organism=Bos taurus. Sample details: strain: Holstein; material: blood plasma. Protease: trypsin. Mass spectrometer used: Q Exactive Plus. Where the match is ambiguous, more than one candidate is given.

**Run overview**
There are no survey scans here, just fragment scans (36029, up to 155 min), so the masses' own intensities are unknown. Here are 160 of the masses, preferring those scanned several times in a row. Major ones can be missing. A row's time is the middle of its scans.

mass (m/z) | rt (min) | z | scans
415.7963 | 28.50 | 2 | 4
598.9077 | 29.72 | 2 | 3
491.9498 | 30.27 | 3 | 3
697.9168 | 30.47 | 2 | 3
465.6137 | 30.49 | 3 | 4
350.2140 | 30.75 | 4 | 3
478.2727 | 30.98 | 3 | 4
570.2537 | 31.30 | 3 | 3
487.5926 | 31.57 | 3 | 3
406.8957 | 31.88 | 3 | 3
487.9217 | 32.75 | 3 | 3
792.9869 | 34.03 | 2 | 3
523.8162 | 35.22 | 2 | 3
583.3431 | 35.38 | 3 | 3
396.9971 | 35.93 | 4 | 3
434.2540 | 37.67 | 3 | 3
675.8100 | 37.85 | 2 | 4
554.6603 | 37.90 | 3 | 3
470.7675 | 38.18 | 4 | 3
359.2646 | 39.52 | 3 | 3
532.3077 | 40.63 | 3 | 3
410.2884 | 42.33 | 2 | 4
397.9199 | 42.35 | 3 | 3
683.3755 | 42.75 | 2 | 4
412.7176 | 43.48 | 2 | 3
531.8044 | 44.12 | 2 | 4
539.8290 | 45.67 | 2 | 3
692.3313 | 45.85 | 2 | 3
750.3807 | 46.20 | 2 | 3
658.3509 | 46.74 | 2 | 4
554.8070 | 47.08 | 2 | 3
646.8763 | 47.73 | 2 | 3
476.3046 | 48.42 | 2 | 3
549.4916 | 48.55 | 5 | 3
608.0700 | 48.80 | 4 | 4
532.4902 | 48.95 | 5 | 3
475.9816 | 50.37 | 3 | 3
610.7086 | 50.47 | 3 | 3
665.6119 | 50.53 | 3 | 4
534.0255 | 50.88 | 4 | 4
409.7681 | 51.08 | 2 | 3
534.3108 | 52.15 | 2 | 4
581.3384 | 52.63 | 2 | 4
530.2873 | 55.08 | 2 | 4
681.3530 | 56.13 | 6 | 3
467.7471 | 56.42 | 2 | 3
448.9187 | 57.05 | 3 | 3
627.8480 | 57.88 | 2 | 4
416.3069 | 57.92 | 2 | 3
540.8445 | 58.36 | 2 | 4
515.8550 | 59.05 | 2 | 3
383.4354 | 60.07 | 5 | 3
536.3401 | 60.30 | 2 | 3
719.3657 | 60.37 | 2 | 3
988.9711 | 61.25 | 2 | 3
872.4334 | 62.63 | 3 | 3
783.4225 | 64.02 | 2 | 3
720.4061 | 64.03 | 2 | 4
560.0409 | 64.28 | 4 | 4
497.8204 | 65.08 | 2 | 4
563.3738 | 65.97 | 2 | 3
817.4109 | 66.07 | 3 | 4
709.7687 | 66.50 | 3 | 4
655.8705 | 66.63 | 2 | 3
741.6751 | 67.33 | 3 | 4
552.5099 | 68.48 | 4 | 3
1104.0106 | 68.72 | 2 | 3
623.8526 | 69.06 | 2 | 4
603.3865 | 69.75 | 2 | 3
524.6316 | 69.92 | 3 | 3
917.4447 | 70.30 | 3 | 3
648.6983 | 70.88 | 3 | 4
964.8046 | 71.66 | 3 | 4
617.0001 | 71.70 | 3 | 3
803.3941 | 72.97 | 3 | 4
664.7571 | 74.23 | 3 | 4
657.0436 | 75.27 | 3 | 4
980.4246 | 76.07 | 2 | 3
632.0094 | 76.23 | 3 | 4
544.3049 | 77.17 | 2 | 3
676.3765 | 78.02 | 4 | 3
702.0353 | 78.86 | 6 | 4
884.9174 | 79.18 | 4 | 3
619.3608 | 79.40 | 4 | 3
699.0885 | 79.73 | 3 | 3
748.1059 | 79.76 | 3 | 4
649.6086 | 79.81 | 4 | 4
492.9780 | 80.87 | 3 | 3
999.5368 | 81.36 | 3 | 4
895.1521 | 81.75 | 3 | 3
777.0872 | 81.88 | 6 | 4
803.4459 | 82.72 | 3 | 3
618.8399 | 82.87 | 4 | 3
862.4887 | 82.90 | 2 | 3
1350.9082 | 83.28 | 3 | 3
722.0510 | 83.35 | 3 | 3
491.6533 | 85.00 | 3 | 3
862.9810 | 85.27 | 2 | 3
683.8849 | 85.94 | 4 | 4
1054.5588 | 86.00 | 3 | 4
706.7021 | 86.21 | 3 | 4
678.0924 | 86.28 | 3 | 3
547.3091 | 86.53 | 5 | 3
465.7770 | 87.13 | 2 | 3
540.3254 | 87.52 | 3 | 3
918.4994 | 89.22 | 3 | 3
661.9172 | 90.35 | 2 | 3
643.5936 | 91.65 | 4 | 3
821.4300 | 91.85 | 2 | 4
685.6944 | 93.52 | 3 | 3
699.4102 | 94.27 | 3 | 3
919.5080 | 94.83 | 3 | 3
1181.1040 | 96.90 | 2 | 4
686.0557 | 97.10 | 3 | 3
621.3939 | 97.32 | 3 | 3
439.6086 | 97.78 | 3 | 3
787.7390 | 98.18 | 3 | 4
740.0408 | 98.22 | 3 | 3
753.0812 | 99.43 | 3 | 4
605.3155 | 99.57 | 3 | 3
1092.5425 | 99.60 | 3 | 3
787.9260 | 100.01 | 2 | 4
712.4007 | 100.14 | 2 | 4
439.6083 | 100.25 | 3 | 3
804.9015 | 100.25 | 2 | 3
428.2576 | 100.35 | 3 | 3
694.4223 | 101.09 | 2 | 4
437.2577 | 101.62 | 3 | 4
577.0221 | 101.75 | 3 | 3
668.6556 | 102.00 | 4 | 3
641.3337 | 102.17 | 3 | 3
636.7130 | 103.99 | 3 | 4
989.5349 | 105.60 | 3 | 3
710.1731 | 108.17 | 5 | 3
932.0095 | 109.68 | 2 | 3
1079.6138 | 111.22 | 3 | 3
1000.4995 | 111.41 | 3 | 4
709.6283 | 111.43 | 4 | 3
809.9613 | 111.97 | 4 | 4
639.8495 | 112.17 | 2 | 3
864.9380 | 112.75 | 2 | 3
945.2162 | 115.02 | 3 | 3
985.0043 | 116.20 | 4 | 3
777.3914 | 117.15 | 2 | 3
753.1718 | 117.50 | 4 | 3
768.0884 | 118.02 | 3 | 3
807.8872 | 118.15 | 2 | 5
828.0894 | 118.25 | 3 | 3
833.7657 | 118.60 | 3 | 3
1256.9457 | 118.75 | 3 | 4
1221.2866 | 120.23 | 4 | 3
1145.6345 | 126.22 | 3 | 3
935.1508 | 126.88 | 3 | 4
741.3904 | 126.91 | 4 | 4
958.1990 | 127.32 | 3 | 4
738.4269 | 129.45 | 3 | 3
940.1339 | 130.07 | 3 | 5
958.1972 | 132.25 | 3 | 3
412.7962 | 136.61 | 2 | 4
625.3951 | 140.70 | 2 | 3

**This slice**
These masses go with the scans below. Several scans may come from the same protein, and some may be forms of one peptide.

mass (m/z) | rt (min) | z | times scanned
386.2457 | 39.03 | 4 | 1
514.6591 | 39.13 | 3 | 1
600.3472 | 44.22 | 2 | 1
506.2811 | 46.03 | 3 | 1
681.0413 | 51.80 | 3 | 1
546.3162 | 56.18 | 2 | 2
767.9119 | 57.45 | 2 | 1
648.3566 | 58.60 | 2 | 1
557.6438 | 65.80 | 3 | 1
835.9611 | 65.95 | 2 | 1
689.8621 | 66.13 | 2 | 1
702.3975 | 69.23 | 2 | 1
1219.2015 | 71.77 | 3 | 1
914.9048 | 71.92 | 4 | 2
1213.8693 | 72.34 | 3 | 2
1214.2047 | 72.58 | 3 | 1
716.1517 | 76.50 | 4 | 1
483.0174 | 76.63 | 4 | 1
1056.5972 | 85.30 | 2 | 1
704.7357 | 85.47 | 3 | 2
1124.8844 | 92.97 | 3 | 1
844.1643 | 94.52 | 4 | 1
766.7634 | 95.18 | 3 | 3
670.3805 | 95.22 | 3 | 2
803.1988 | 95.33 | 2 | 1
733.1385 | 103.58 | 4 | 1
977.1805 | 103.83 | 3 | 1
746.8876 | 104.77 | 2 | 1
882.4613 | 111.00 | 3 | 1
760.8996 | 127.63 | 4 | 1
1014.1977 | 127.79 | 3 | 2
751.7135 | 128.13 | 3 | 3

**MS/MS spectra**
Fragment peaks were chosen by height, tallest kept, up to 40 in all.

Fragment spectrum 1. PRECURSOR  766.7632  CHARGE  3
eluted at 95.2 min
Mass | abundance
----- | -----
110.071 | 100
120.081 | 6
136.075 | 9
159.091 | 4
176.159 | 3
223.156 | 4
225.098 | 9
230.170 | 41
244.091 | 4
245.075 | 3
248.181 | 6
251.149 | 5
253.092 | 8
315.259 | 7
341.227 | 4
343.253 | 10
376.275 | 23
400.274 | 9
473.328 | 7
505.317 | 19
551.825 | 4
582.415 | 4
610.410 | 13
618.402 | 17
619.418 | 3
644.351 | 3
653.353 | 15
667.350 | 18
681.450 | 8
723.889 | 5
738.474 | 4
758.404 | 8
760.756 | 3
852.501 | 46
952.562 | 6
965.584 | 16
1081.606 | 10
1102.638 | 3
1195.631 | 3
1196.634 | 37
Top hit: (+229.16)-LGPLAGDVEDHLSFLEK(+229.16)
Estimated probability: 0.99
From: Apolipoprotein A-IV (APOA4, Q32PJ2)
Annotated peaks:
376.275 y1+
505.317 y2+
618.402 y3+
852.501 y5+
965.584 y6+
1102.638 y7+
551.825 y7++
343.253 b1+
400.274 b2+
610.410 b4+
681.450 b5+
738.474 b6+
952.562 b8+
1081.606 b9+
1196.634 b10+
667.350 b11++
723.889 b12++
758.404 b13-H2O++
315.259 a1+
582.415 a4+
760.756 prec-H2O+++
223.156 int(HL-CO)
225.098 int(DH-CO)
244.091 int(AGD)
245.075 int(ED)
251.149 int(HL)
253.092 int(DH)
110.071 immonium H
120.081 immonium F
230.170 cleaved tag

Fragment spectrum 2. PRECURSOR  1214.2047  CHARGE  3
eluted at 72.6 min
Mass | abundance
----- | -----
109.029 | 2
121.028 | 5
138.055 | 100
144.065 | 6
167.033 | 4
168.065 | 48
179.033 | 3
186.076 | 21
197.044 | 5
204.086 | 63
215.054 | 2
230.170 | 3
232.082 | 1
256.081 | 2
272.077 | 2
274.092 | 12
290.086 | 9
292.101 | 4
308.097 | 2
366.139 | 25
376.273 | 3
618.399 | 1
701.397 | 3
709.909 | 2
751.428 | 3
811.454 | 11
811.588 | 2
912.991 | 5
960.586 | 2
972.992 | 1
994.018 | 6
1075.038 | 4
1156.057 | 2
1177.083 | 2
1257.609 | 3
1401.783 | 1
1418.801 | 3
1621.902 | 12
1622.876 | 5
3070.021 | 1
Top hit: (+229.16)-N(+2220.77)DTQILEK(+229.16) via the M+1 peak
Estimated probability: 0.90
From: Protein HP-25 homolog 2 (Q2KIU3)
Annotated peaks:
376.273 y1+
618.399 y3+
960.586 y6+
138.055 oxonium HexNAc fragment
144.065 oxonium HexNAc fragment
168.065 oxonium HexNAc-2H2O
186.076 oxonium HexNAc-H2O
204.086 oxonium HexNAc
274.092 oxonium NeuAc-H2O
290.086 oxonium NeuGc-H2O
292.101 oxonium NeuAc
308.097 oxonium NeuGc
366.139 oxonium HexHexNAc
709.909 Y0++
811.454 Y1++
912.991 Y2++
994.018 Y3++
1075.038 Y4++
1156.057 Y5++
1418.801 Y0+
1621.902 Y1+
230.170 cleaved tag

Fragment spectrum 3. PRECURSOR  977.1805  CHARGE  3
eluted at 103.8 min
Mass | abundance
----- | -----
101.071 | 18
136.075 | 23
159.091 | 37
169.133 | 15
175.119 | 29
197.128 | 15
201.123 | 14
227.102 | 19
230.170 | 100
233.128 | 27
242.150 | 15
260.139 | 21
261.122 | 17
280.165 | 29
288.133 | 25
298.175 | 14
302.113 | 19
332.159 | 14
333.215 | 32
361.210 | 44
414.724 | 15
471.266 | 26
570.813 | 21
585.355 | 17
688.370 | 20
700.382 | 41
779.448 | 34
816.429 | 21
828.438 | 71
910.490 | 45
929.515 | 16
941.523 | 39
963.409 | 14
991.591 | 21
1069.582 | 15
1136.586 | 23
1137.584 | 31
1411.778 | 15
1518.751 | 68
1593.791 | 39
Top hit: (+229.16)-QNLDQLQASLAPYAEELQATVNQR
Estimated probability: 0.90
From: Apolipoprotein A-IV (APOA4, Q32PJ2)
Annotated peaks:
175.119 y1+
688.370 y6+
816.429 y7+
929.515 y8+
1518.751 y13+
585.355 b3+
700.382 b4+
828.438 b5+
941.523 b6+
1069.582 b7+
1411.778 b11+
332.159 int(APY)
101.071 immonium Q
136.075 immonium Y
230.170 cleaved tag

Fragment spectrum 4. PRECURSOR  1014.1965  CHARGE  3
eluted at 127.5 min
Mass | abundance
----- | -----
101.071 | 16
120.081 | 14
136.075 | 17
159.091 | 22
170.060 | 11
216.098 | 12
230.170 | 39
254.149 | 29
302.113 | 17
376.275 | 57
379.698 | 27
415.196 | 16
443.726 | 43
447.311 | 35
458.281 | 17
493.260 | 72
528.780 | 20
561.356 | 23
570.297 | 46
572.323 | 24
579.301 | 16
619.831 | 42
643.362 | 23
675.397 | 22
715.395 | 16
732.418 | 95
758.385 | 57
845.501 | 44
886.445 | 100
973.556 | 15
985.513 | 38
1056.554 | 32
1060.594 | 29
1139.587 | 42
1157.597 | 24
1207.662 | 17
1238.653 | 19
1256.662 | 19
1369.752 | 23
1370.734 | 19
Top hit: (+229.16)-EVNADQVATVIWDYFSQLGNNAK(+229.16)
Estimated probability: 0.99
From: Apolipoprotein A-IV (APOA4, Q32PJ2)
Annotated peaks:
376.275 y1+
447.311 y2+
561.356 y3+
675.397 y4+
732.418 y5+
845.501 y6+
973.556 y7+
1060.594 y8+
1207.662 y9+
1370.734 y10+
458.281 b2+
572.323 b3+
643.362 b4+
758.385 b5+
886.445 b6+
985.513 b7+
1056.554 b8+
1157.597 b9+
1256.662 b10+
1369.752 b11+
715.395 y5-NH3+
1139.587 b9-H2O+
1238.653 b10-H2O+
216.098 int(SQ)
302.113 int(WD)
415.196 int(IWD)
101.071 immonium Q
120.081 immonium F
136.075 immonium Y
159.091 immonium W
230.170 cleaved tag

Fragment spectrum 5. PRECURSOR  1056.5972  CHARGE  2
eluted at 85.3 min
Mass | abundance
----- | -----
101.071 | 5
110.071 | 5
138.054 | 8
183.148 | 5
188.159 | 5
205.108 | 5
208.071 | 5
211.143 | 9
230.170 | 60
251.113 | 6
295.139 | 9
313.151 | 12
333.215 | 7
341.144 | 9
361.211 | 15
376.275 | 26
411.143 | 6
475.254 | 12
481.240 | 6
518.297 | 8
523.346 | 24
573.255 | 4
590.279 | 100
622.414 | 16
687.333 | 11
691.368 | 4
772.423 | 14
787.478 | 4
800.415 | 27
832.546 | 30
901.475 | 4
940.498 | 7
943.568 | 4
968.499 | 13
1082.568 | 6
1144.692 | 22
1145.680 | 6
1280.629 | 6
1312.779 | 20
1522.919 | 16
Top hit: (+229.16)-MNDPLPAPSQPIVFK(+229.16)
Estimated probability: 0.99
From: Protein HP-25 homolog 2 (Q2KIU3)
Annotated peaks:
376.275 y1+
523.346 y2+
622.414 y3+
832.546 y5+
1144.692 y8+
1312.779 y10+
1522.919 y12+
361.211 b1+
475.254 b2+
590.279 b3+
687.333 b4+
800.415 b5+
968.499 b7+
573.255 b3-NH3+
333.215 a1+
772.423 a5+
183.148 int(PL-CO)
211.143 int(PL)
295.139 int(PSQ-H2O)
313.151 int(PSQ)
481.240 int(PAPSQ)
101.071 immonium Q
230.170 cleaved tag

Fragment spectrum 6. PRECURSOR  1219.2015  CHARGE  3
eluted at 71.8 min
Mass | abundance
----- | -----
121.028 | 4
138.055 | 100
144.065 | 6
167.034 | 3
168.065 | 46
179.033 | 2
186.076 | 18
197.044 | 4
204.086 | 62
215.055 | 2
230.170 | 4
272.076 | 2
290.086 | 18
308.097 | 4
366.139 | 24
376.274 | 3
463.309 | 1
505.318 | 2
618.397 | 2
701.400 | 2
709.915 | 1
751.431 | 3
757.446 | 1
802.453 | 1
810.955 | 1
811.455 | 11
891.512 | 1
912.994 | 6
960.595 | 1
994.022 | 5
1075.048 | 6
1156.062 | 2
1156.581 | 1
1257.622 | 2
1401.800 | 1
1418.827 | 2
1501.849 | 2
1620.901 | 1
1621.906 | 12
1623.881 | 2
Top hit: (+229.16)-N(+2236.76)DTQILEK(+229.16)
Estimated probability: 0.90
From: Protein HP-25 homolog 2 (Q2KIU3)
Annotated peaks:
376.274 y1+
505.318 y2+
618.397 y3+
960.595 y6+
138.055 oxonium HexNAc fragment
144.065 oxonium HexNAc fragment
168.065 oxonium HexNAc-2H2O
186.076 oxonium HexNAc-H2O
204.086 oxonium HexNAc
290.086 oxonium NeuGc-H2O
308.097 oxonium NeuGc
366.139 oxonium HexHexNAc
709.915 Y0++
811.455 Y1++
912.994 Y2++
994.022 Y3++
1075.048 Y4++
1156.062 Y5++
1418.827 Y0+
1621.906 Y1+
230.170 cleaved tag

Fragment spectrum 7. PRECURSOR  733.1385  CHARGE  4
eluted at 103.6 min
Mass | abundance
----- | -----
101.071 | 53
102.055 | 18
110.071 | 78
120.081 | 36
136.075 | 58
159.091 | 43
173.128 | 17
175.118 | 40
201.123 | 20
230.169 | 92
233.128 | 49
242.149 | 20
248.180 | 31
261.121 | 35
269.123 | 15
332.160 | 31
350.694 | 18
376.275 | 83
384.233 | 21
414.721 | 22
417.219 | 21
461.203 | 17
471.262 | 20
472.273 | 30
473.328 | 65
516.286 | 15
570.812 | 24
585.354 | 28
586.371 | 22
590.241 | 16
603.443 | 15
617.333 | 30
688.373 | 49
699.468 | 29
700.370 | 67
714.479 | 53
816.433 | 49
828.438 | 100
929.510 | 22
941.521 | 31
The same neutral mass as scan 3, at another charge and at about the same time. Shared peaks include scan 3's b3+, b5+, b6+, y1+, y6+, y7+ and y8+.
Top hit: (+229.16)-QNLDQLQASLAPYAEELQATVNQR
Estimated probability: 0.99
From: Apolipoprotein A-IV (APOA4, Q32PJ2)
Annotated peaks:
175.118 y1+
417.219 y3+
516.286 y4+
617.333 y5+
688.373 y6+
816.433 y7+
929.510 y8+
472.273 b2+
585.354 b3+
828.438 b5+
941.521 b6+
332.160 int(APY)
461.203 int(PYAE)
590.241 int(PYAEE)
101.071 immonium Q
102.055 immonium E
136.075 immonium Y
230.169 cleaved tag

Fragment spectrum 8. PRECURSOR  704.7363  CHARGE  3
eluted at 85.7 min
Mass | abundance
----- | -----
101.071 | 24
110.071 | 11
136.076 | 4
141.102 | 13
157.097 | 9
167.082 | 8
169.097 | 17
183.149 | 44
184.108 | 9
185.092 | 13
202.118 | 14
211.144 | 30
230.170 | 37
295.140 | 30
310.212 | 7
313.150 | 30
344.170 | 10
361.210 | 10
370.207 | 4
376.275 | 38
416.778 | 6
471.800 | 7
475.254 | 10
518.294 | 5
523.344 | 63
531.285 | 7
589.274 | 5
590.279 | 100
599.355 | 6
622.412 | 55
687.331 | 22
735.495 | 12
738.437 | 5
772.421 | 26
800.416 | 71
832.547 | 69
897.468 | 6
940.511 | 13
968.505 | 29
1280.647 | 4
The same neutral mass as scan 5, in a different charge state and at about the same time. The peaks in common include scan 5's b3+, b4+, b5+, b7+, y1+, y2+, y3+ and y5+.
Top hit: (+229.16)-MNDPLPAPSQPIVFK(+229.16)
Estimated probability: 0.99
From: Protein HP-25 homolog 2 (Q2KIU3)
Annotated peaks:
376.275 y1+
523.344 y2+
622.412 y3+
735.495 y4+
832.547 y5+
416.778 y5++
361.210 b1+
475.254 b2+
590.279 b3+
687.331 b4+
800.416 b5+
897.468 b6+
968.505 b7+
1280.647 b10+
772.421 a5+
940.511 a7+
141.102 int(PA-CO)
157.097 int(PS-CO)
167.082 int(PS-H2O)
169.097 int(PA)
183.149 int(PL-CO)
185.092 int(PS)
211.144 int(PL)
295.140 int(PSQ-H2O)
310.212 int(PIV)
313.150 int(PSQ)
101.071 immonium Q
230.170 cleaved tag

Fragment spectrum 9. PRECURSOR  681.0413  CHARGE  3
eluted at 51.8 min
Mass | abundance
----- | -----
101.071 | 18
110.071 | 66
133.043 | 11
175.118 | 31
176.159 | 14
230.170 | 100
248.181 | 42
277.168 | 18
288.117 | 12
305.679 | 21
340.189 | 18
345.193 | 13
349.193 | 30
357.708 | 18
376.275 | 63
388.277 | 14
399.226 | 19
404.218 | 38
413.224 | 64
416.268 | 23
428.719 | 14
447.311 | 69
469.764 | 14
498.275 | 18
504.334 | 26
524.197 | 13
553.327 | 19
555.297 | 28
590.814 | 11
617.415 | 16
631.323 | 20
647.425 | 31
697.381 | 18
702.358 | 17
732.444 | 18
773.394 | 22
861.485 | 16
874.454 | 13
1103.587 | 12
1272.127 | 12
Top hit: (+229.16)-SVHGSQLGNAEDLQK(+229.16)
Estimated probability: 0.99
From: Apolipoprotein A-IV (APOA4, Q32PJ2)
Annotated peaks:
376.275 y1+
504.334 y2+
617.415 y3+
732.444 y4+
861.485 y5+
1103.587 y8+
416.268 b2+
553.327 b3+
277.168 b3++
305.679 b4++
697.381 b5+
349.193 b5++
413.224 b6++
469.764 b7++
498.275 b8++
555.297 b9++
590.814 b10++
340.189 b5-H2O++
404.218 b6-H2O++
388.277 a2+
101.071 immonium Q
110.071 immonium H
230.170 cleaved tag

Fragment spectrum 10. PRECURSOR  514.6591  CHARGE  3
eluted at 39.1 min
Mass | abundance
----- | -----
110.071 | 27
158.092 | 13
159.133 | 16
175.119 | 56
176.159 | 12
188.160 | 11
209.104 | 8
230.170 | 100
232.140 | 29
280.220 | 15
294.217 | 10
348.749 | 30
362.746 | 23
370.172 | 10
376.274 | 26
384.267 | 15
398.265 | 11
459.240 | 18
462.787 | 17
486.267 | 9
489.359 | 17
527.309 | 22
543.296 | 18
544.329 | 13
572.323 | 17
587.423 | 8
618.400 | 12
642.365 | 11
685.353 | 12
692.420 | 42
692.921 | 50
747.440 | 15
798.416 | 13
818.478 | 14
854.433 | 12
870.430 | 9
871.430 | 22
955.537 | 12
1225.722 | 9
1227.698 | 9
Top hit: (+229.16)-K(+229.16)HAEELK(+229.16)
Estimated probability: 0.99
From: Apolipoprotein A-IV (APOA4, Q32PJ2)
Annotated peaks:
376.274 y1+
489.359 y2+
618.400 y3+
747.440 y4+
818.478 y5+
955.537 y6+
587.423 b1+
294.217 b1++
362.746 b2++
398.265 b3++
462.787 b4++
527.309 b5++
110.071 immonium H
230.170 cleaved tag

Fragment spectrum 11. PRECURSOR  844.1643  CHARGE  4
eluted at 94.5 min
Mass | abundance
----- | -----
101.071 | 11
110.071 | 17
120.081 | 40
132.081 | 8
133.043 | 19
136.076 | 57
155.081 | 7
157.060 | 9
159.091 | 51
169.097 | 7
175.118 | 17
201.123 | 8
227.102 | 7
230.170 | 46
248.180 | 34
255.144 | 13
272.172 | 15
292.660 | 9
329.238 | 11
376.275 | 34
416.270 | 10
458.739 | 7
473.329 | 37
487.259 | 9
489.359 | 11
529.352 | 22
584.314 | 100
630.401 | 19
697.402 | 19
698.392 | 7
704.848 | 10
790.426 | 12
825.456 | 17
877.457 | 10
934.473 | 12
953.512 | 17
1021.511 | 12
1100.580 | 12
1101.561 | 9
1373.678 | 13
Top hit: (+229.16)-VSITC(+57.02)SGSSSNVGTGN(+0.98)YVSWFQQIPGSAPR
Estimated probability: 0.60
Alternative assignments: (+229.16)-VSITC(+57.02)SGSSSNVGTGNYVSWFQQIPGSAPR via the M+1 peak (prob. 0.20); (+229.16)-VSITC(+57.02)SGSSSN(+0.98)VGTGNYVSWFQQIPGSAPR (prob. 0.10)
The 1 Da shift has two readings: isotope or deamidation.
From: Ig lamda chain variable region (A0A6B9SBQ0)
Annotated peaks, assuming the first:
175.118 y1+
272.172 y2+
487.259 y5+
584.314 y6+
292.660 y6++
697.402 y7+
825.456 y8+
953.512 y9+
1100.580 y10+
1373.678 y12+
329.238 b1+
416.270 b2+
529.352 b3+
630.401 b4+
790.426 b5+
877.457 b6+
934.473 b7+
1021.511 b8+
255.144 y2-NH3+
155.081 int(PG)
169.097 int(AP)
201.123 int(SI)
101.071 immonium Q
120.081 immonium F
133.043 immonium C(cam)
136.076 immonium Y
159.091 immonium W
230.170 cleaved tag

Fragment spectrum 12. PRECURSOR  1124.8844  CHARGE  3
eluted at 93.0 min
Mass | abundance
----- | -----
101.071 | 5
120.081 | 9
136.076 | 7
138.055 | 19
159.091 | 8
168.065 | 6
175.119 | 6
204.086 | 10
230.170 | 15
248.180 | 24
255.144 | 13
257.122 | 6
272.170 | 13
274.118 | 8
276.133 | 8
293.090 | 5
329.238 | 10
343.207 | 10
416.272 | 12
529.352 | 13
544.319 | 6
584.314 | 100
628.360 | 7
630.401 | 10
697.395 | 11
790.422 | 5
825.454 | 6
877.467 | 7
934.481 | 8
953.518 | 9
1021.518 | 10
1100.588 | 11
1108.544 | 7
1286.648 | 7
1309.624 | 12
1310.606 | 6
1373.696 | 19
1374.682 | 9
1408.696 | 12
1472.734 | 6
Top hit: (+229.16)-VSITC(+57.02)SGSSSNVGTGNYVSWFQQIPGSAPR
Estimated probability: 0.99
From: Ig lamda chain variable region (A0A6B9SBQ0)
Annotated peaks:
175.119 y1+
272.170 y2+
343.207 y3+
584.314 y6+
697.395 y7+
825.454 y8+
953.518 y9+
1100.588 y10+
1286.648 y11+
1373.696 y12+
329.238 b1+
416.272 b2+
529.352 b3+
630.401 b4+
790.422 b5+
877.467 b6+
934.481 b7+
1021.518 b8+
1108.544 b9+
1309.624 b11+
1408.696 b12+
255.144 y2-NH3+
257.122 int(QQ)
274.118 int(SW)
276.133 int(FQ)
101.071 immonium Q
120.081 immonium F
136.076 immonium Y
159.091 immonium W
230.170 cleaved tag

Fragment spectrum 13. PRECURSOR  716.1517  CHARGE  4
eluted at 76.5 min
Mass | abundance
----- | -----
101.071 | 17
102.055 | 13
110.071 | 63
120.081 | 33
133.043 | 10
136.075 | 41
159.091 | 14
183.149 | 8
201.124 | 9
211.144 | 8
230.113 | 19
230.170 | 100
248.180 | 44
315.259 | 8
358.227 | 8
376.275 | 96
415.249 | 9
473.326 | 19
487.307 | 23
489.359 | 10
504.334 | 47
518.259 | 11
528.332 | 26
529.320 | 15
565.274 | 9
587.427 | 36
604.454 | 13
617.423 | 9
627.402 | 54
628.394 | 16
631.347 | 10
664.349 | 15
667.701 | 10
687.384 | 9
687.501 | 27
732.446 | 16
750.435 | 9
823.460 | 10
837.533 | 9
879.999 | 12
Compared with scan 9, this peptide measures about 820.48 Da heavier. The peaks in common include scan 9's y1+, y2+, y3+ and y4+. Moved by the same mass, divided by the ion's charge: scan 9's b6++ to 823.460 (b14++ here), b7++ to 879.999 (b15++ here).
Top hit: (+229.16)-QGLVPLVNSVHGSQLGNAEDLQK(+229.16)
Estimated probability: 0.99
From: Apolipoprotein A-IV (APOA4, Q32PJ2)
Annotated peaks:
376.275 y1+
504.334 y2+
617.423 y3+
732.446 y4+
358.227 b1+
415.249 b2+
528.332 b3+
627.402 b4+
837.533 b6+
823.460 b14++
879.999 b15++
487.307 y2-NH3+
664.349 y10-NH3++
750.435 b13-H2O++
183.149 int(PL-CO)
211.144 int(PL)
101.071 immonium Q
102.055 immonium E
110.071 immonium H
230.170 cleaved tag

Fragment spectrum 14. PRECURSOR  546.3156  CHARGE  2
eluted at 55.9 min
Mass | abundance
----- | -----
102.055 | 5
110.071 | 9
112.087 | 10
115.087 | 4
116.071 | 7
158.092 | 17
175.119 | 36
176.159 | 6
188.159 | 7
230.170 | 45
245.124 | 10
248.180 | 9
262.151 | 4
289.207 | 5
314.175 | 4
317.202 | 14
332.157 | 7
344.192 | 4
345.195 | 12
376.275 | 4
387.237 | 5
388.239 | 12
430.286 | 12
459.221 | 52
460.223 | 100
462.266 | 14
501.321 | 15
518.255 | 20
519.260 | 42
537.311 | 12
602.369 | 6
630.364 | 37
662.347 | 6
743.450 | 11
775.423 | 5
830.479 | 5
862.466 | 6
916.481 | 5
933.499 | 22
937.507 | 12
Top hit: (+229.16)-SLAELSSR
Estimated probability: 0.99
From: Apolipoprotein A-IV (APOA4, Q32PJ2)
Annotated peaks:
175.119 y1+
262.151 y2+
462.266 y4+
662.347 y6+
775.423 y7+
317.202 b1+
430.286 b2+
501.321 b3+
630.364 b4+
743.450 b5+
830.479 b6+
158.092 y1-NH3+
245.124 y2-NH3+
332.157 y3-NH3+
289.207 a1+
602.369 a4+
537.311 prec-H2O++
102.055 immonium E
112.087 immonium R-NH3
230.170 cleaved tag

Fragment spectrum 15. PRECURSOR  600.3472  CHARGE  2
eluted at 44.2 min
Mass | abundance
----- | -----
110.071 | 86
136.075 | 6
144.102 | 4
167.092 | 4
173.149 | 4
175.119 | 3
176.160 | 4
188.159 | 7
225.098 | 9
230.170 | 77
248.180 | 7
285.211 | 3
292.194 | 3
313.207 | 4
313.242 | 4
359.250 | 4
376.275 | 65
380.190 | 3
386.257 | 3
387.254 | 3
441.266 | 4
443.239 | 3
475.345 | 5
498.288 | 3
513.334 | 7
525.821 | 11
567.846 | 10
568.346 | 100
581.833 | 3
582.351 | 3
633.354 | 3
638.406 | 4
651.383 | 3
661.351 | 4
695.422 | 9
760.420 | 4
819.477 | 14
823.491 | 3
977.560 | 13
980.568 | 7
Top hit: unassigned

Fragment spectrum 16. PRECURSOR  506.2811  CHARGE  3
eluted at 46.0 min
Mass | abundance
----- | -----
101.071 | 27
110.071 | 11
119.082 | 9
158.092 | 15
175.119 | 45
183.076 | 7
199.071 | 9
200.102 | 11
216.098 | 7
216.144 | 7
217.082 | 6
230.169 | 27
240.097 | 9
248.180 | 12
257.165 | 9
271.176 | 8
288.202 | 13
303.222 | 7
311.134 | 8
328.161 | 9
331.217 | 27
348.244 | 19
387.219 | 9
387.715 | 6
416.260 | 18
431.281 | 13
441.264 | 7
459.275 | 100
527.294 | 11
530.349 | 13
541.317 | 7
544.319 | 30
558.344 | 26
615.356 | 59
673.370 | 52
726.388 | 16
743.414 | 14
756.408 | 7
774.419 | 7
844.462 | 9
Top hit: (+229.16)-TQVDTQAQQLR
Estimated probability: 0.99
From: Apolipoprotein A-IV (APOA4, Q32PJ2)
Annotated peaks:
175.119 y1+
288.202 y2+
416.260 y3+
544.319 y4+
615.356 y5+
743.414 y6+
844.462 y7+
331.217 b1+
459.275 b2+
558.344 b3+
673.370 b4+
774.419 b5+
158.092 y1-NH3+
271.176 y2-NH3+
527.294 y4-NH3+
726.388 y6-NH3+
441.264 b2-H2O+
541.317 b3-NH3+
756.408 b5-H2O+
303.222 a1+
431.281 a2+
530.349 a3+
199.071 int(DT-H2O)
200.102 int(QA)
217.082 int(DT)
328.161 int(QAQ)
101.071 immonium Q
230.169 cleaved tag

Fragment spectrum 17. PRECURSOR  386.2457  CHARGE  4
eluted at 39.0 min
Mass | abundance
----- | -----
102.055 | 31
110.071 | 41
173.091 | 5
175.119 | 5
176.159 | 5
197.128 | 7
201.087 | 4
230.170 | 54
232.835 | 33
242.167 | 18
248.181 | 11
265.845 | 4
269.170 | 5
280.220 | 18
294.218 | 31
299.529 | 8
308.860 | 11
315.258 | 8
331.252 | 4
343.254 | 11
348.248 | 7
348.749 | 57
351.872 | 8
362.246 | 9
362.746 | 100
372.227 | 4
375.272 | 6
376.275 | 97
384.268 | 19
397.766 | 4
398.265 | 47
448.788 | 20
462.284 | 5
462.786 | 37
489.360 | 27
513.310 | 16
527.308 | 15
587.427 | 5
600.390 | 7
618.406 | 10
Same neutral mass as scan 10, at another charge and at about the same time. Shared peaks include scan 10's b1++, b2++, b3++, b4++, b5++, y1+, y2+ and y3+.
Top hit: (+229.16)-K(+229.16)HAEELK(+229.16)
Estimated probability: 0.99
From: Apolipoprotein A-IV (APOA4, Q32PJ2)
Annotated peaks:
376.275 y1+
489.360 y2+
618.406 y3+
587.427 b1+
294.218 b1++
362.746 b2++
242.167 b2+++
398.265 b3++
265.845 b3+++
462.786 b4++
308.860 b4+++
527.308 b5++
351.872 b5+++
600.390 y3-H2O+
173.091 int(AE-CO)
201.087 int(AE)
102.055 immonium E
110.071 immonium H
230.170 cleaved tag

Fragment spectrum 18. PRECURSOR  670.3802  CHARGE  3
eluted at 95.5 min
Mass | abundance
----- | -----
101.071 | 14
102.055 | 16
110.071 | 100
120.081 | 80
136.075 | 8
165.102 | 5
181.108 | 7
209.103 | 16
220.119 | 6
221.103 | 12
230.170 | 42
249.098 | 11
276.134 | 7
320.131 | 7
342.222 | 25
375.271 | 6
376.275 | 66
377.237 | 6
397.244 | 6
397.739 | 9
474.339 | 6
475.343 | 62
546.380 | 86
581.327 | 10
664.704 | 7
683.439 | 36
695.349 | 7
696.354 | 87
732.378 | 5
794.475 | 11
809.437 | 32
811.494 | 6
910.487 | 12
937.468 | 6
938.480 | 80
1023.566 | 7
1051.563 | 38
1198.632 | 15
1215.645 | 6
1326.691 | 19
Top hit: (+229.16)-FGFDIELFQHAVK(+229.16)
Estimated probability: 0.99
From: Protein HP-25 homolog 2 (Q2KIU3)
Annotated peaks:
376.275 y1+
475.343 y2+
546.380 y3+
683.439 y4+
342.222 y4++
811.494 y5+
377.237 b1+
581.327 b3+
696.354 b4+
809.437 b5+
938.480 b6+
1051.563 b7+
1198.632 b8+
1326.691 b9+
732.378 b10++
794.475 y5-NH3+
397.739 y5-NH3++
910.487 a6+
1023.566 a7+
664.704 prec-NH3+++
181.108 int(HA-CO)
209.103 int(HA)
276.134 int(FQ)
101.071 immonium Q
102.055 immonium E
110.071 immonium H
120.081 immonium F
230.170 cleaved tag

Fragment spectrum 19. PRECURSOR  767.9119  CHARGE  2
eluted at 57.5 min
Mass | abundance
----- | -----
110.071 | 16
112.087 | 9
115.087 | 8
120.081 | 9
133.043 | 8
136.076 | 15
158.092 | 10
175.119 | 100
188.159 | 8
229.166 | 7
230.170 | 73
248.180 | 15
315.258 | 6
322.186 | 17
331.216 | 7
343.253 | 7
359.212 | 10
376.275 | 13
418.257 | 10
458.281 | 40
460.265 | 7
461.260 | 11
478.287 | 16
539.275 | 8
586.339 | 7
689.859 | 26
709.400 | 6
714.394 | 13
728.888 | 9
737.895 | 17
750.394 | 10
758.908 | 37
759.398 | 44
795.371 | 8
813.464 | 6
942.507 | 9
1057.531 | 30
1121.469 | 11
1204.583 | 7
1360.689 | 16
Top hit: (+229.16)-LDQQVEDFRR
Estimated probability: 0.99
From: Apolipoprotein A-IV (APOA4, Q32PJ2)
Annotated peaks:
175.119 y1+
331.216 y2+
478.287 y3+
539.275 y8++
343.253 b1+
458.281 b2+
586.339 b3+
714.394 b4+
813.464 b5+
942.507 b6+
1057.531 b7+
1204.583 b8+
1360.689 b9+
158.092 y1-NH3+
461.260 y3-NH3+
315.258 a1+
758.908 prec-H2O++
759.398 prec-NH3++
112.087 immonium R-NH3
120.081 immonium F
230.170 cleaved tag

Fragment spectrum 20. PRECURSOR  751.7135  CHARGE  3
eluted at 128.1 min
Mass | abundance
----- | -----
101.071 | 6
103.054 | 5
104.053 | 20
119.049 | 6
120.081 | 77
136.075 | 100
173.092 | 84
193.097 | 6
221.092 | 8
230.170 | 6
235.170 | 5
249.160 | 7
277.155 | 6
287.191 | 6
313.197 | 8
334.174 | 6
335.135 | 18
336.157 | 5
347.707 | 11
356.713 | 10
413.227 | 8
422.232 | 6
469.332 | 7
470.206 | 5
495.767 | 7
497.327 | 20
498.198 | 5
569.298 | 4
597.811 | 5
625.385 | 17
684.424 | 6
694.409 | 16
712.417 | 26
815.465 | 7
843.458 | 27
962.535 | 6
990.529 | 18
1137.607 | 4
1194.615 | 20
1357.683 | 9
Top hit: (+229.16)-GPIQSMFFGYLLYGNYPG
Estimated probability: 0.99
From: Protein HP-25 homolog 2 (Q2KIU3)
Annotated peaks:
173.092 y2+
336.157 y3+
287.191 b1+
497.327 b3+
625.385 b4+
712.417 b5+
843.458 b6+
990.529 b7+
1194.615 b9+
1357.683 b10+
694.409 b5-H2O+
469.332 a3+
684.424 a5+
815.465 a6+
962.535 a7+
193.097 int(GY-CO)
221.092 int(GY)
249.160 int(YL-CO)
277.155 int(YL)
334.174 int(GYL)
335.135 int(YGN)
498.198 int(YGNY)
101.071 immonium Q
104.053 immonium M
120.081 immonium F
136.075 immonium Y
230.170 cleaved tag

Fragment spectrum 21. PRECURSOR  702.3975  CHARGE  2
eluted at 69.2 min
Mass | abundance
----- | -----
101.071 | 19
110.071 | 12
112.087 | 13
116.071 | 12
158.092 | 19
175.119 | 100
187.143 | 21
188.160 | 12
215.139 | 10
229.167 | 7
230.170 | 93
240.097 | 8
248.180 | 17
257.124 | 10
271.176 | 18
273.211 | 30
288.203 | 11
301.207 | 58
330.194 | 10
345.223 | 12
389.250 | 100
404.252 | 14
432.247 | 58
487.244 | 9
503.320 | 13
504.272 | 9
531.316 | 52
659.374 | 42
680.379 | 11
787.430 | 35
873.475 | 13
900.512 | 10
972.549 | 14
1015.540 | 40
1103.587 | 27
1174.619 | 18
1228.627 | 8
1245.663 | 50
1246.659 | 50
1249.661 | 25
Top hit: (+229.16)-AMVQQLDTLR
Estimated probability: 0.99
From: Apolipoprotein A-IV (APOA4, Q32PJ2)
Annotated peaks:
175.119 y1+
288.203 y2+
389.250 y3+
504.272 y4+
873.475 y7+
972.549 y8+
1103.587 y9+
301.207 b1+
432.247 b2+
531.316 b3+
659.374 b4+
787.430 b5+
900.512 b6+
1015.540 b7+
158.092 y1-NH3+
271.176 y2-NH3+
487.244 y4-NH3+
273.211 a1+
404.252 a2+
503.320 a3+
187.143 int(TL-CO)
215.139 int(TL)
257.124 int(QQ)
101.071 immonium Q
112.087 immonium R-NH3
230.170 cleaved tag

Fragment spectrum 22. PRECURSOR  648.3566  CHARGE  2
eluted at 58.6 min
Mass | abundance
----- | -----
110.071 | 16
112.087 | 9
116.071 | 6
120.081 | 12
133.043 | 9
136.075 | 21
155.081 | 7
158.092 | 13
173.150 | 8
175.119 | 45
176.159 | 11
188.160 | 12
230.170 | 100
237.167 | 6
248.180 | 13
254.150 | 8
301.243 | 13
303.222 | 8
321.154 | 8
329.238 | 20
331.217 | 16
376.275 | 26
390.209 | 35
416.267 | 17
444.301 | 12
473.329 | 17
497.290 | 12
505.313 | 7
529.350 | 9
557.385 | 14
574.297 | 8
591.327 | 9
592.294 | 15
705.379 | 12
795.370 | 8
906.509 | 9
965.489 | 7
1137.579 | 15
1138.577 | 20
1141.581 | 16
Top hit: (+229.16)-TC(+57.02)TIPGVYR
Estimated probability: 0.90
From: Protein HP-25 homolog 2 (Q2KIU3)
Annotated peaks:
175.119 y1+
591.327 y5+
965.489 y8+
331.217 b1+
592.294 b3+
705.379 b4+
158.092 y1-NH3+
321.154 y2-NH3+
303.222 a1+
254.150 int(PGV)
112.087 immonium R-NH3
133.043 immonium C(cam)
136.075 immonium Y
230.170 cleaved tag

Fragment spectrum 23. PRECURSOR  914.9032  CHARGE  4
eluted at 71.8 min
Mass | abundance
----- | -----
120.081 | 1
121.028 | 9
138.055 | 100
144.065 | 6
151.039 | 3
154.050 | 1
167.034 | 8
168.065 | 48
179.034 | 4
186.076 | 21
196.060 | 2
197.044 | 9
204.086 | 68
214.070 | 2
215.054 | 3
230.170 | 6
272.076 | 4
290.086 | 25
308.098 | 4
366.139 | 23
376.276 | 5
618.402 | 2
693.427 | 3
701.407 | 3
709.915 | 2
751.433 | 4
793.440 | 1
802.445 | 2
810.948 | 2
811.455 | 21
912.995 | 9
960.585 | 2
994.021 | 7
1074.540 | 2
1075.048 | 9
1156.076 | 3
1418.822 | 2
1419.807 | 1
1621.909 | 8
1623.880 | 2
Top hit: (+229.16)-N(+2236.76)DTQILEK(+229.16) via the M+1 peak
Estimated probability: 0.90
From: Protein HP-25 homolog 2 (Q2KIU3)
Annotated peaks:
376.276 y1+
618.402 y3+
960.585 y6+
138.055 oxonium HexNAc fragment
144.065 oxonium HexNAc fragment
168.065 oxonium HexNAc-2H2O
186.076 oxonium HexNAc-H2O
204.086 oxonium HexNAc
290.086 oxonium NeuGc-H2O
308.098 oxonium NeuGc
366.139 oxonium HexHexNAc
709.915 Y0++
811.455 Y1++
912.995 Y2++
994.021 Y3++
1075.048 Y4++
1156.076 Y5++
1418.822 Y0+
1621.909 Y1+
230.170 cleaved tag

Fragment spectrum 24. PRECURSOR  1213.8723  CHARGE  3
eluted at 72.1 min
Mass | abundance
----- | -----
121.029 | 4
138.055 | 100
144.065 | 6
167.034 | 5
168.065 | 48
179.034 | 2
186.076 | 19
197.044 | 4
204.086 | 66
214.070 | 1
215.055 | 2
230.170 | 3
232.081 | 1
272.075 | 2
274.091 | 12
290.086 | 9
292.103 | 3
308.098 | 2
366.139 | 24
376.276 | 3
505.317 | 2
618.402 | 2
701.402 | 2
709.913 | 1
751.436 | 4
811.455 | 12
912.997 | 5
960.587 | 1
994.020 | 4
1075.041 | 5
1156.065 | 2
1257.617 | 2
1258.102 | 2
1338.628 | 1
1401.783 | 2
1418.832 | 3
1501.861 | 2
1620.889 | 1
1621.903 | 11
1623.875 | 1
Top hit: (+229.16)-N(+2220.77)DTQILEK(+229.16)
Estimated probability: 0.90
From: Protein HP-25 homolog 2 (Q2KIU3)
Annotated peaks:
376.276 y1+
505.317 y2+
618.402 y3+
960.587 y6+
138.055 oxonium HexNAc fragment
144.065 oxonium HexNAc fragment
168.065 oxonium HexNAc-2H2O
186.076 oxonium HexNAc-H2O
204.086 oxonium HexNAc
274.091 oxonium NeuAc-H2O
290.086 oxonium NeuGc-H2O
292.103 oxonium NeuAc
308.098 oxonium NeuGc
366.139 oxonium HexHexNAc
709.913 Y0++
811.455 Y1++
912.997 Y2++
994.020 Y3++
1075.041 Y4++
1156.065 Y5++
1418.832 Y0+
1621.903 Y1+
230.170 cleaved tag

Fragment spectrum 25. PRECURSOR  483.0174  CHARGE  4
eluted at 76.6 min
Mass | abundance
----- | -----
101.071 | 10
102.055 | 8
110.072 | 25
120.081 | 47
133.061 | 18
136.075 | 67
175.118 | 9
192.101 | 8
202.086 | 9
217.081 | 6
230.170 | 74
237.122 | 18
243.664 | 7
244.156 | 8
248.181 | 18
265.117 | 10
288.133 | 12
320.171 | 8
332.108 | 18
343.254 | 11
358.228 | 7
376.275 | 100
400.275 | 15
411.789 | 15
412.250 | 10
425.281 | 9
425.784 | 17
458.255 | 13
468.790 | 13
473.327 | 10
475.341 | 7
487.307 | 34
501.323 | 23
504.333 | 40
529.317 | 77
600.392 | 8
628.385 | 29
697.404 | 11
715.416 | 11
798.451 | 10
Top hit: (+229.16)-LGEVSTYTDDLQK(+229.16) via the M+2 peak
Estimated probability: 0.99
From: Apolipoprotein A-IV (APOA4, Q32PJ2)
Annotated peaks:
376.275 y1+
504.333 y2+
343.254 b1+
400.275 b2+
529.317 b3+
628.385 b4+
715.416 b5+
487.307 y2-NH3+
244.156 y2-NH3++
600.392 y3-NH3+
697.404 b5-H2O+
798.451 b6-H2O+
501.323 a3+
217.081 int(TD)
237.122 int(TY-CO)
265.117 int(TY)
332.108 int(TDD)
101.071 immonium Q
102.055 immonium E
136.075 immonium Y
230.170 cleaved tag

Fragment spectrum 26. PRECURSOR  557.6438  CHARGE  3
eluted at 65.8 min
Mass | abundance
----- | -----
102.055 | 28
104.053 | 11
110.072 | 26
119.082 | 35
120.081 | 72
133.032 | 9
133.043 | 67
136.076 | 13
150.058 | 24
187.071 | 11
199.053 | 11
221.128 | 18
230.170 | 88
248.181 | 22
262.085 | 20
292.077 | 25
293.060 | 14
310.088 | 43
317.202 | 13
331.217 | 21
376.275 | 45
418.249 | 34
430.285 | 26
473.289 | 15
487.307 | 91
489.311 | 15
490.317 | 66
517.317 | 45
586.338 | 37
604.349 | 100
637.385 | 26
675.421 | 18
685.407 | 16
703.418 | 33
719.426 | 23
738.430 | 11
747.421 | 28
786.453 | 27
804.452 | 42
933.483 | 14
Top hit: (+229.16)-TVGPYGETFNK(+229.16)
Estimated probability: 0.99
From: Apolipoprotein A-IV (APOA4, Q32PJ2)
Annotated peaks:
376.275 y1+
490.317 y2+
637.385 y3+
738.430 y4+
331.217 b1+
430.285 b2+
487.307 b3+
747.421 b5+
933.483 b7+
473.289 y2-NH3+
719.426 a5+
102.055 immonium E
120.081 immonium F
136.076 immonium Y
230.170 cleaved tag

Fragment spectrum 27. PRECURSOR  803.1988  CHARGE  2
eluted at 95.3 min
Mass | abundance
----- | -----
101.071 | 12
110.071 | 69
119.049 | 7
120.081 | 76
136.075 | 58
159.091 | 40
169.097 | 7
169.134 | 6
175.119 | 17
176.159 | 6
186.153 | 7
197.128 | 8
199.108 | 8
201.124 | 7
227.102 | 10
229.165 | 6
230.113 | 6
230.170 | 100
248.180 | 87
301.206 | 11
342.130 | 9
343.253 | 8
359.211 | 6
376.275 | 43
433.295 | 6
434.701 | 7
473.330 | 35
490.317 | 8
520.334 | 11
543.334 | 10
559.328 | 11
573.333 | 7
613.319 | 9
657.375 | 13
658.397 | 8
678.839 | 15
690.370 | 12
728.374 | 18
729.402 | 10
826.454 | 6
Top hit: none found

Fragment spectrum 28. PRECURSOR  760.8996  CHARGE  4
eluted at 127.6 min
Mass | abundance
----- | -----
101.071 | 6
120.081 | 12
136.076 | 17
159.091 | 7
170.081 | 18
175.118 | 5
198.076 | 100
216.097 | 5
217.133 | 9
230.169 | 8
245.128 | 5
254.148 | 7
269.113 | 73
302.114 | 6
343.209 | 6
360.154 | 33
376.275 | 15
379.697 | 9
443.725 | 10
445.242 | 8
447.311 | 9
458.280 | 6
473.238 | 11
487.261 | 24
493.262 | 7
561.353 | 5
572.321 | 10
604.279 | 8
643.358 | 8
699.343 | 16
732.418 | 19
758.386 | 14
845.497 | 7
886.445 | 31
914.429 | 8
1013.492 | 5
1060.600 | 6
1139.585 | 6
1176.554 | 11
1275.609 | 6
Same neutral mass as scan 4, at another charge and at about the same time. The peaks in common include scan 4's b5+, b6+, y1+, y2+, y3+, y5+, y6+ and y8+.
Top hit: (+229.16)-EVNADQVATVIWDYFSQLGNNAK(+229.16)
Estimated probability: 0.99
From: Apolipoprotein A-IV (APOA4, Q32PJ2)
Annotated peaks:
376.275 y1+
447.311 y2+
561.353 y3+
732.418 y5+
845.497 y6+
1060.600 y8+
458.280 b2+
572.321 b3+
643.358 b4+
758.386 b5+
886.445 b6+
1139.585 b9-H2O+
101.071 immonium Q
120.081 immonium F
136.076 immonium Y
159.091 immonium W
230.169 cleaved tag

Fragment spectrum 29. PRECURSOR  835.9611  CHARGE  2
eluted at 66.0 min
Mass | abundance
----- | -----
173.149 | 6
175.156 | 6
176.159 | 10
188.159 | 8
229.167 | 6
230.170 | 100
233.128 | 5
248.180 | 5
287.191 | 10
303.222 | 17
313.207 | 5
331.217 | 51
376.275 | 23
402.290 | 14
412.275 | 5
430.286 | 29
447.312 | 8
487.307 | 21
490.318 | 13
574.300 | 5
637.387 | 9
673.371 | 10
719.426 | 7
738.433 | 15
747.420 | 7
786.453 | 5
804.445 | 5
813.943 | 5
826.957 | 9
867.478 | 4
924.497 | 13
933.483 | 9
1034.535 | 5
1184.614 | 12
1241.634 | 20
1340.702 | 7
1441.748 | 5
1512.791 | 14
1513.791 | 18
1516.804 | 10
Same neutral mass as scan 26, in a different charge state and at about the same time. Shared peaks include that scan's b2+, b3+, b5+, b7+, y1+, y2+, y3+ and y4+.
Top hit: (+229.16)-TVGPYGETFNK(+229.16)
Estimated probability: 0.99
From: Apolipoprotein A-IV (APOA4, Q32PJ2)
Annotated peaks:
376.275 y1+
490.318 y2+
637.387 y3+
738.433 y4+
867.478 y5+
924.497 y6+
1184.614 y8+
1241.634 y9+
1340.702 y10+
331.217 b1+
430.286 b2+
487.307 b3+
747.420 b5+
804.445 b6+
933.483 b7+
1034.535 b8+
412.275 b2-H2O+
303.222 a1+
402.290 a2+
719.426 a5+
826.957 prec-H2O++
230.170 cleaved tag

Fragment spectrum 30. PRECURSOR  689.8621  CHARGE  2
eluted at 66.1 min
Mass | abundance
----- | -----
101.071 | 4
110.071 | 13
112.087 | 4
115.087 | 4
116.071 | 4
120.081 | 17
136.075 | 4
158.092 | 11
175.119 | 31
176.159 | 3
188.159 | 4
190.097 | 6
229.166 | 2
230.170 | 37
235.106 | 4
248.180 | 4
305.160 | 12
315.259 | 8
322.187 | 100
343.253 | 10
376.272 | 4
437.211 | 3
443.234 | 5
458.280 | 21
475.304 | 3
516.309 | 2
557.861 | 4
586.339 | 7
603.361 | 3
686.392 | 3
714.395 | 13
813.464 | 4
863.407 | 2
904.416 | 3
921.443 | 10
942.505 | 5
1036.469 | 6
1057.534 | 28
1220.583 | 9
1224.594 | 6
Against scan 19, this peptide measures about 156.10 Da lighter. The peaks in common include scan 19's b1+, b2+, b3+, b4+, b5+, b6+, b7+ and y1+. Shifted by that mass: scan 19's y3+ to 322.187 (y2+ here).
Top hit: (+229.16)-LDQQVEDFR
Estimated probability: 0.99
From: Apolipoprotein A-IV (APOA4, Q32PJ2)
Annotated peaks:
175.119 y1+
322.187 y2+
437.211 y3+
921.443 y7+
1036.469 y8+
343.253 b1+
458.280 b2+
586.339 b3+
714.395 b4+
813.464 b5+
942.505 b6+
1057.534 b7+
158.092 y1-NH3+
305.160 y2-NH3+
904.416 y7-NH3+
315.259 a1+
101.071 immonium Q
112.087 immonium R-NH3
120.081 immonium F
230.170 cleaved tag

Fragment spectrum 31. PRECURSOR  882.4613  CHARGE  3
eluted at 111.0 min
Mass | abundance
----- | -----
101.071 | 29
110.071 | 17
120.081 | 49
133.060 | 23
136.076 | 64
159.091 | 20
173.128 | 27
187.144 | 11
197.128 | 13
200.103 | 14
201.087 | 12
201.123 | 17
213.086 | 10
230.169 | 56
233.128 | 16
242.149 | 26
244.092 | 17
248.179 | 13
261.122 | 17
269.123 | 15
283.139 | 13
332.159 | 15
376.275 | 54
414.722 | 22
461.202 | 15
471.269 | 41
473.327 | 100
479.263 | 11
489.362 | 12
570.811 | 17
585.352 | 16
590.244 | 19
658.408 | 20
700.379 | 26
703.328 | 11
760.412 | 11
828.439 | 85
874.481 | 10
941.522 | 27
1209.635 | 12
Compared with scan 3, the neutral mass is about 284.16 Da lighter. The peaks in common include that scan's b3+, b4+, b5+ and b6+.
Top hit: (+229.16)-QNLDQLQASLAPYAEELQATVN
Estimated probability: 0.60
Alternative assignments: none of these (prob. 0.40)
From: Apolipoprotein A-IV (APOA4, Q32PJ2), if the peptide is right
Annotated peaks:
133.060 y1+
585.352 b3+
700.379 b4+
828.439 b5+
941.522 b6+
1209.635 b9-H2O+
332.159 int(APY)
461.202 int(PYAE)
590.244 int(PYAEE)
703.328 int(PYAEEL)
101.071 immonium Q
136.076 immonium Y
230.169 cleaved tag

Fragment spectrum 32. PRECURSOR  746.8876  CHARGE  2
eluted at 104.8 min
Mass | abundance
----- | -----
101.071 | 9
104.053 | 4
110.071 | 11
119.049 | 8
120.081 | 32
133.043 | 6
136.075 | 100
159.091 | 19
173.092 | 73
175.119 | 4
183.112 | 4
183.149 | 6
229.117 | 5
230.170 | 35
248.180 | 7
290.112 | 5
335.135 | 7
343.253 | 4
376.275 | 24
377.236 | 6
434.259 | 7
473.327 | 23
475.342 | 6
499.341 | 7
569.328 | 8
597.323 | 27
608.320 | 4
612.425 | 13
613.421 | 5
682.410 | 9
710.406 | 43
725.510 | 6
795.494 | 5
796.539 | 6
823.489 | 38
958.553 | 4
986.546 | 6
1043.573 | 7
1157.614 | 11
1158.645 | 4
Compared with scan 20, this peptide measures about 760.36 Da lighter. Recurring here: scan 20's y2+. Shifted by that mass: that scan's b9+ to 434.259 (b2+ here), b10+ to 597.323 (b3+ here).
Top hit: (+229.16)-FGYLLYGNYPG
Estimated probability: 0.99
From: Protein HP-25 homolog 2 (Q2KIU3)
Annotated peaks:
173.092 y2+
377.236 b1+
434.259 b2+
597.323 b3+
710.406 b4+
823.489 b5+
986.546 b6+
1043.573 b7+
1157.614 b8+
569.328 a3+
682.410 a4+
795.494 a5+
958.553 a6+
335.135 int(YGN)
120.081 immonium F
136.075 immonium Y
230.170 cleaved tag

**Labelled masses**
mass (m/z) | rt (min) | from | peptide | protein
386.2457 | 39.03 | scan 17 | (+229.16)-K(+229.16)HAEELK(+229.16) | APOA4
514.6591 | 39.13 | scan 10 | (+229.16)-K(+229.16)HAEELK(+229.16) | APOA4
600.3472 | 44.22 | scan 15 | unassigned | -
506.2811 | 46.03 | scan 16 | (+229.16)-TQVDTQAQQLR | APOA4
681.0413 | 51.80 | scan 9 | (+229.16)-SVHGSQLGNAEDLQK(+229.16) | APOA4
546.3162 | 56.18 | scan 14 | (+229.16)-SLAELSSR | APOA4
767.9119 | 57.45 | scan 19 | (+229.16)-LDQQVEDFRR | APOA4
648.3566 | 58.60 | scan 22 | (+229.16)-TC(+57.02)TIPGVYR | Protein HP-25 homolog 2 (Q2KIU3)
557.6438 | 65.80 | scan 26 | (+229.16)-TVGPYGETFNK(+229.16) | APOA4
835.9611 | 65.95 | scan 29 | (+229.16)-TVGPYGETFNK(+229.16) | APOA4
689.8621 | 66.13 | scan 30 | (+229.16)-LDQQVEDFR | APOA4
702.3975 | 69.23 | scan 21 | (+229.16)-AMVQQLDTLR | APOA4
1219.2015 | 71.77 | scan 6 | (+229.16)-N(+2236.76)DTQILEK(+229.16) | Protein HP-25 homolog 2 (Q2KIU3)
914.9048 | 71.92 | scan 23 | (+229.16)-N(+2236.76)DTQILEK(+229.16) via the M+1 peak | Protein HP-25 homolog 2 (Q2KIU3)
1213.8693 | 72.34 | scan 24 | (+229.16)-N(+2220.77)DTQILEK(+229.16) | Protein HP-25 homolog 2 (Q2KIU3)
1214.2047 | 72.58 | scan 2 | (+229.16)-N(+2220.77)DTQILEK(+229.16) via the M+1 peak | Protein HP-25 homolog 2 (Q2KIU3)
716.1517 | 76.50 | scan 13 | (+229.16)-QGLVPLVNSVHGSQLGNAEDLQK(+229.16) | APOA4
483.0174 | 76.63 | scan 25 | (+229.16)-LGEVSTYTDDLQK(+229.16) via the M+2 peak | APOA4
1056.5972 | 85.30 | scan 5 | (+229.16)-MNDPLPAPSQPIVFK(+229.16) | Protein HP-25 homolog 2 (Q2KIU3)
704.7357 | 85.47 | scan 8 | (+229.16)-MNDPLPAPSQPIVFK(+229.16) | Protein HP-25 homolog 2 (Q2KIU3)
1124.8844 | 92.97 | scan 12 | (+229.16)-VSITC(+57.02)SGSSSNVGTGNYVSWFQQIPGSAPR | Ig lamda chain variable region (A0A6B9SBQ0)
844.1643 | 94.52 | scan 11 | (+229.16)-VSITC(+57.02)SGSSSNVGTGN(+0.98)YVSWFQQIPGSAPR (uncertain) | Ig lamda chain variable region (A0A6B9SBQ0)
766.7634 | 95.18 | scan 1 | (+229.16)-LGPLAGDVEDHLSFLEK(+229.16) | APOA4
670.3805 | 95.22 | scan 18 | (+229.16)-FGFDIELFQHAVK(+229.16) | Protein HP-25 homolog 2 (Q2KIU3)
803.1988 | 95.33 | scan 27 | unassigned | -
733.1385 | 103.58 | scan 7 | (+229.16)-QNLDQLQASLAPYAEELQATVNQR | APOA4
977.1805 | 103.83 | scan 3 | (+229.16)-QNLDQLQASLAPYAEELQATVNQR | APOA4
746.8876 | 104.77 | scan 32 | (+229.16)-FGYLLYGNYPG | Protein HP-25 homolog 2 (Q2KIU3)
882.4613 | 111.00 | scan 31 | (+229.16)-QNLDQLQASLAPYAEELQATVN (uncertain) | APOA4, if the peptide is right
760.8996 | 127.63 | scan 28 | (+229.16)-EVNADQVATVIWDYFSQLGNNAK(+229.16) | APOA4
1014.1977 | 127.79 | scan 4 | (+229.16)-EVNADQVATVIWDYFSQLGNNAK(+229.16) | APOA4
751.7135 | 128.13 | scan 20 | (+229.16)-GPIQSMFFGYLLYGNYPG | Protein HP-25 homolog 2 (Q2KIU3)

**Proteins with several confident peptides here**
- Scans 1, 3, 4, 7, 9, 10, 13, 14, 16, 17, 19, 21, 25, 26, 28, 29 and 30: 13 peptides of Apolipoprotein A-IV (APOA4, Q32PJ2). These scans cover residues 21-43, 66-78, 144-154, 170-193, 247-253, 265-326 and 329-345 of its 380 residues. Scan 31 may belong here too.
- Scans 2, 5, 6, 8, 18, 20, 22, 23, 24 and 32: 6 peptides of Protein HP-25 homolog 2 (Q2KIU3). These scans cover residues 93-107, 125-146, 152-159 and 198-215 of its 215 residues.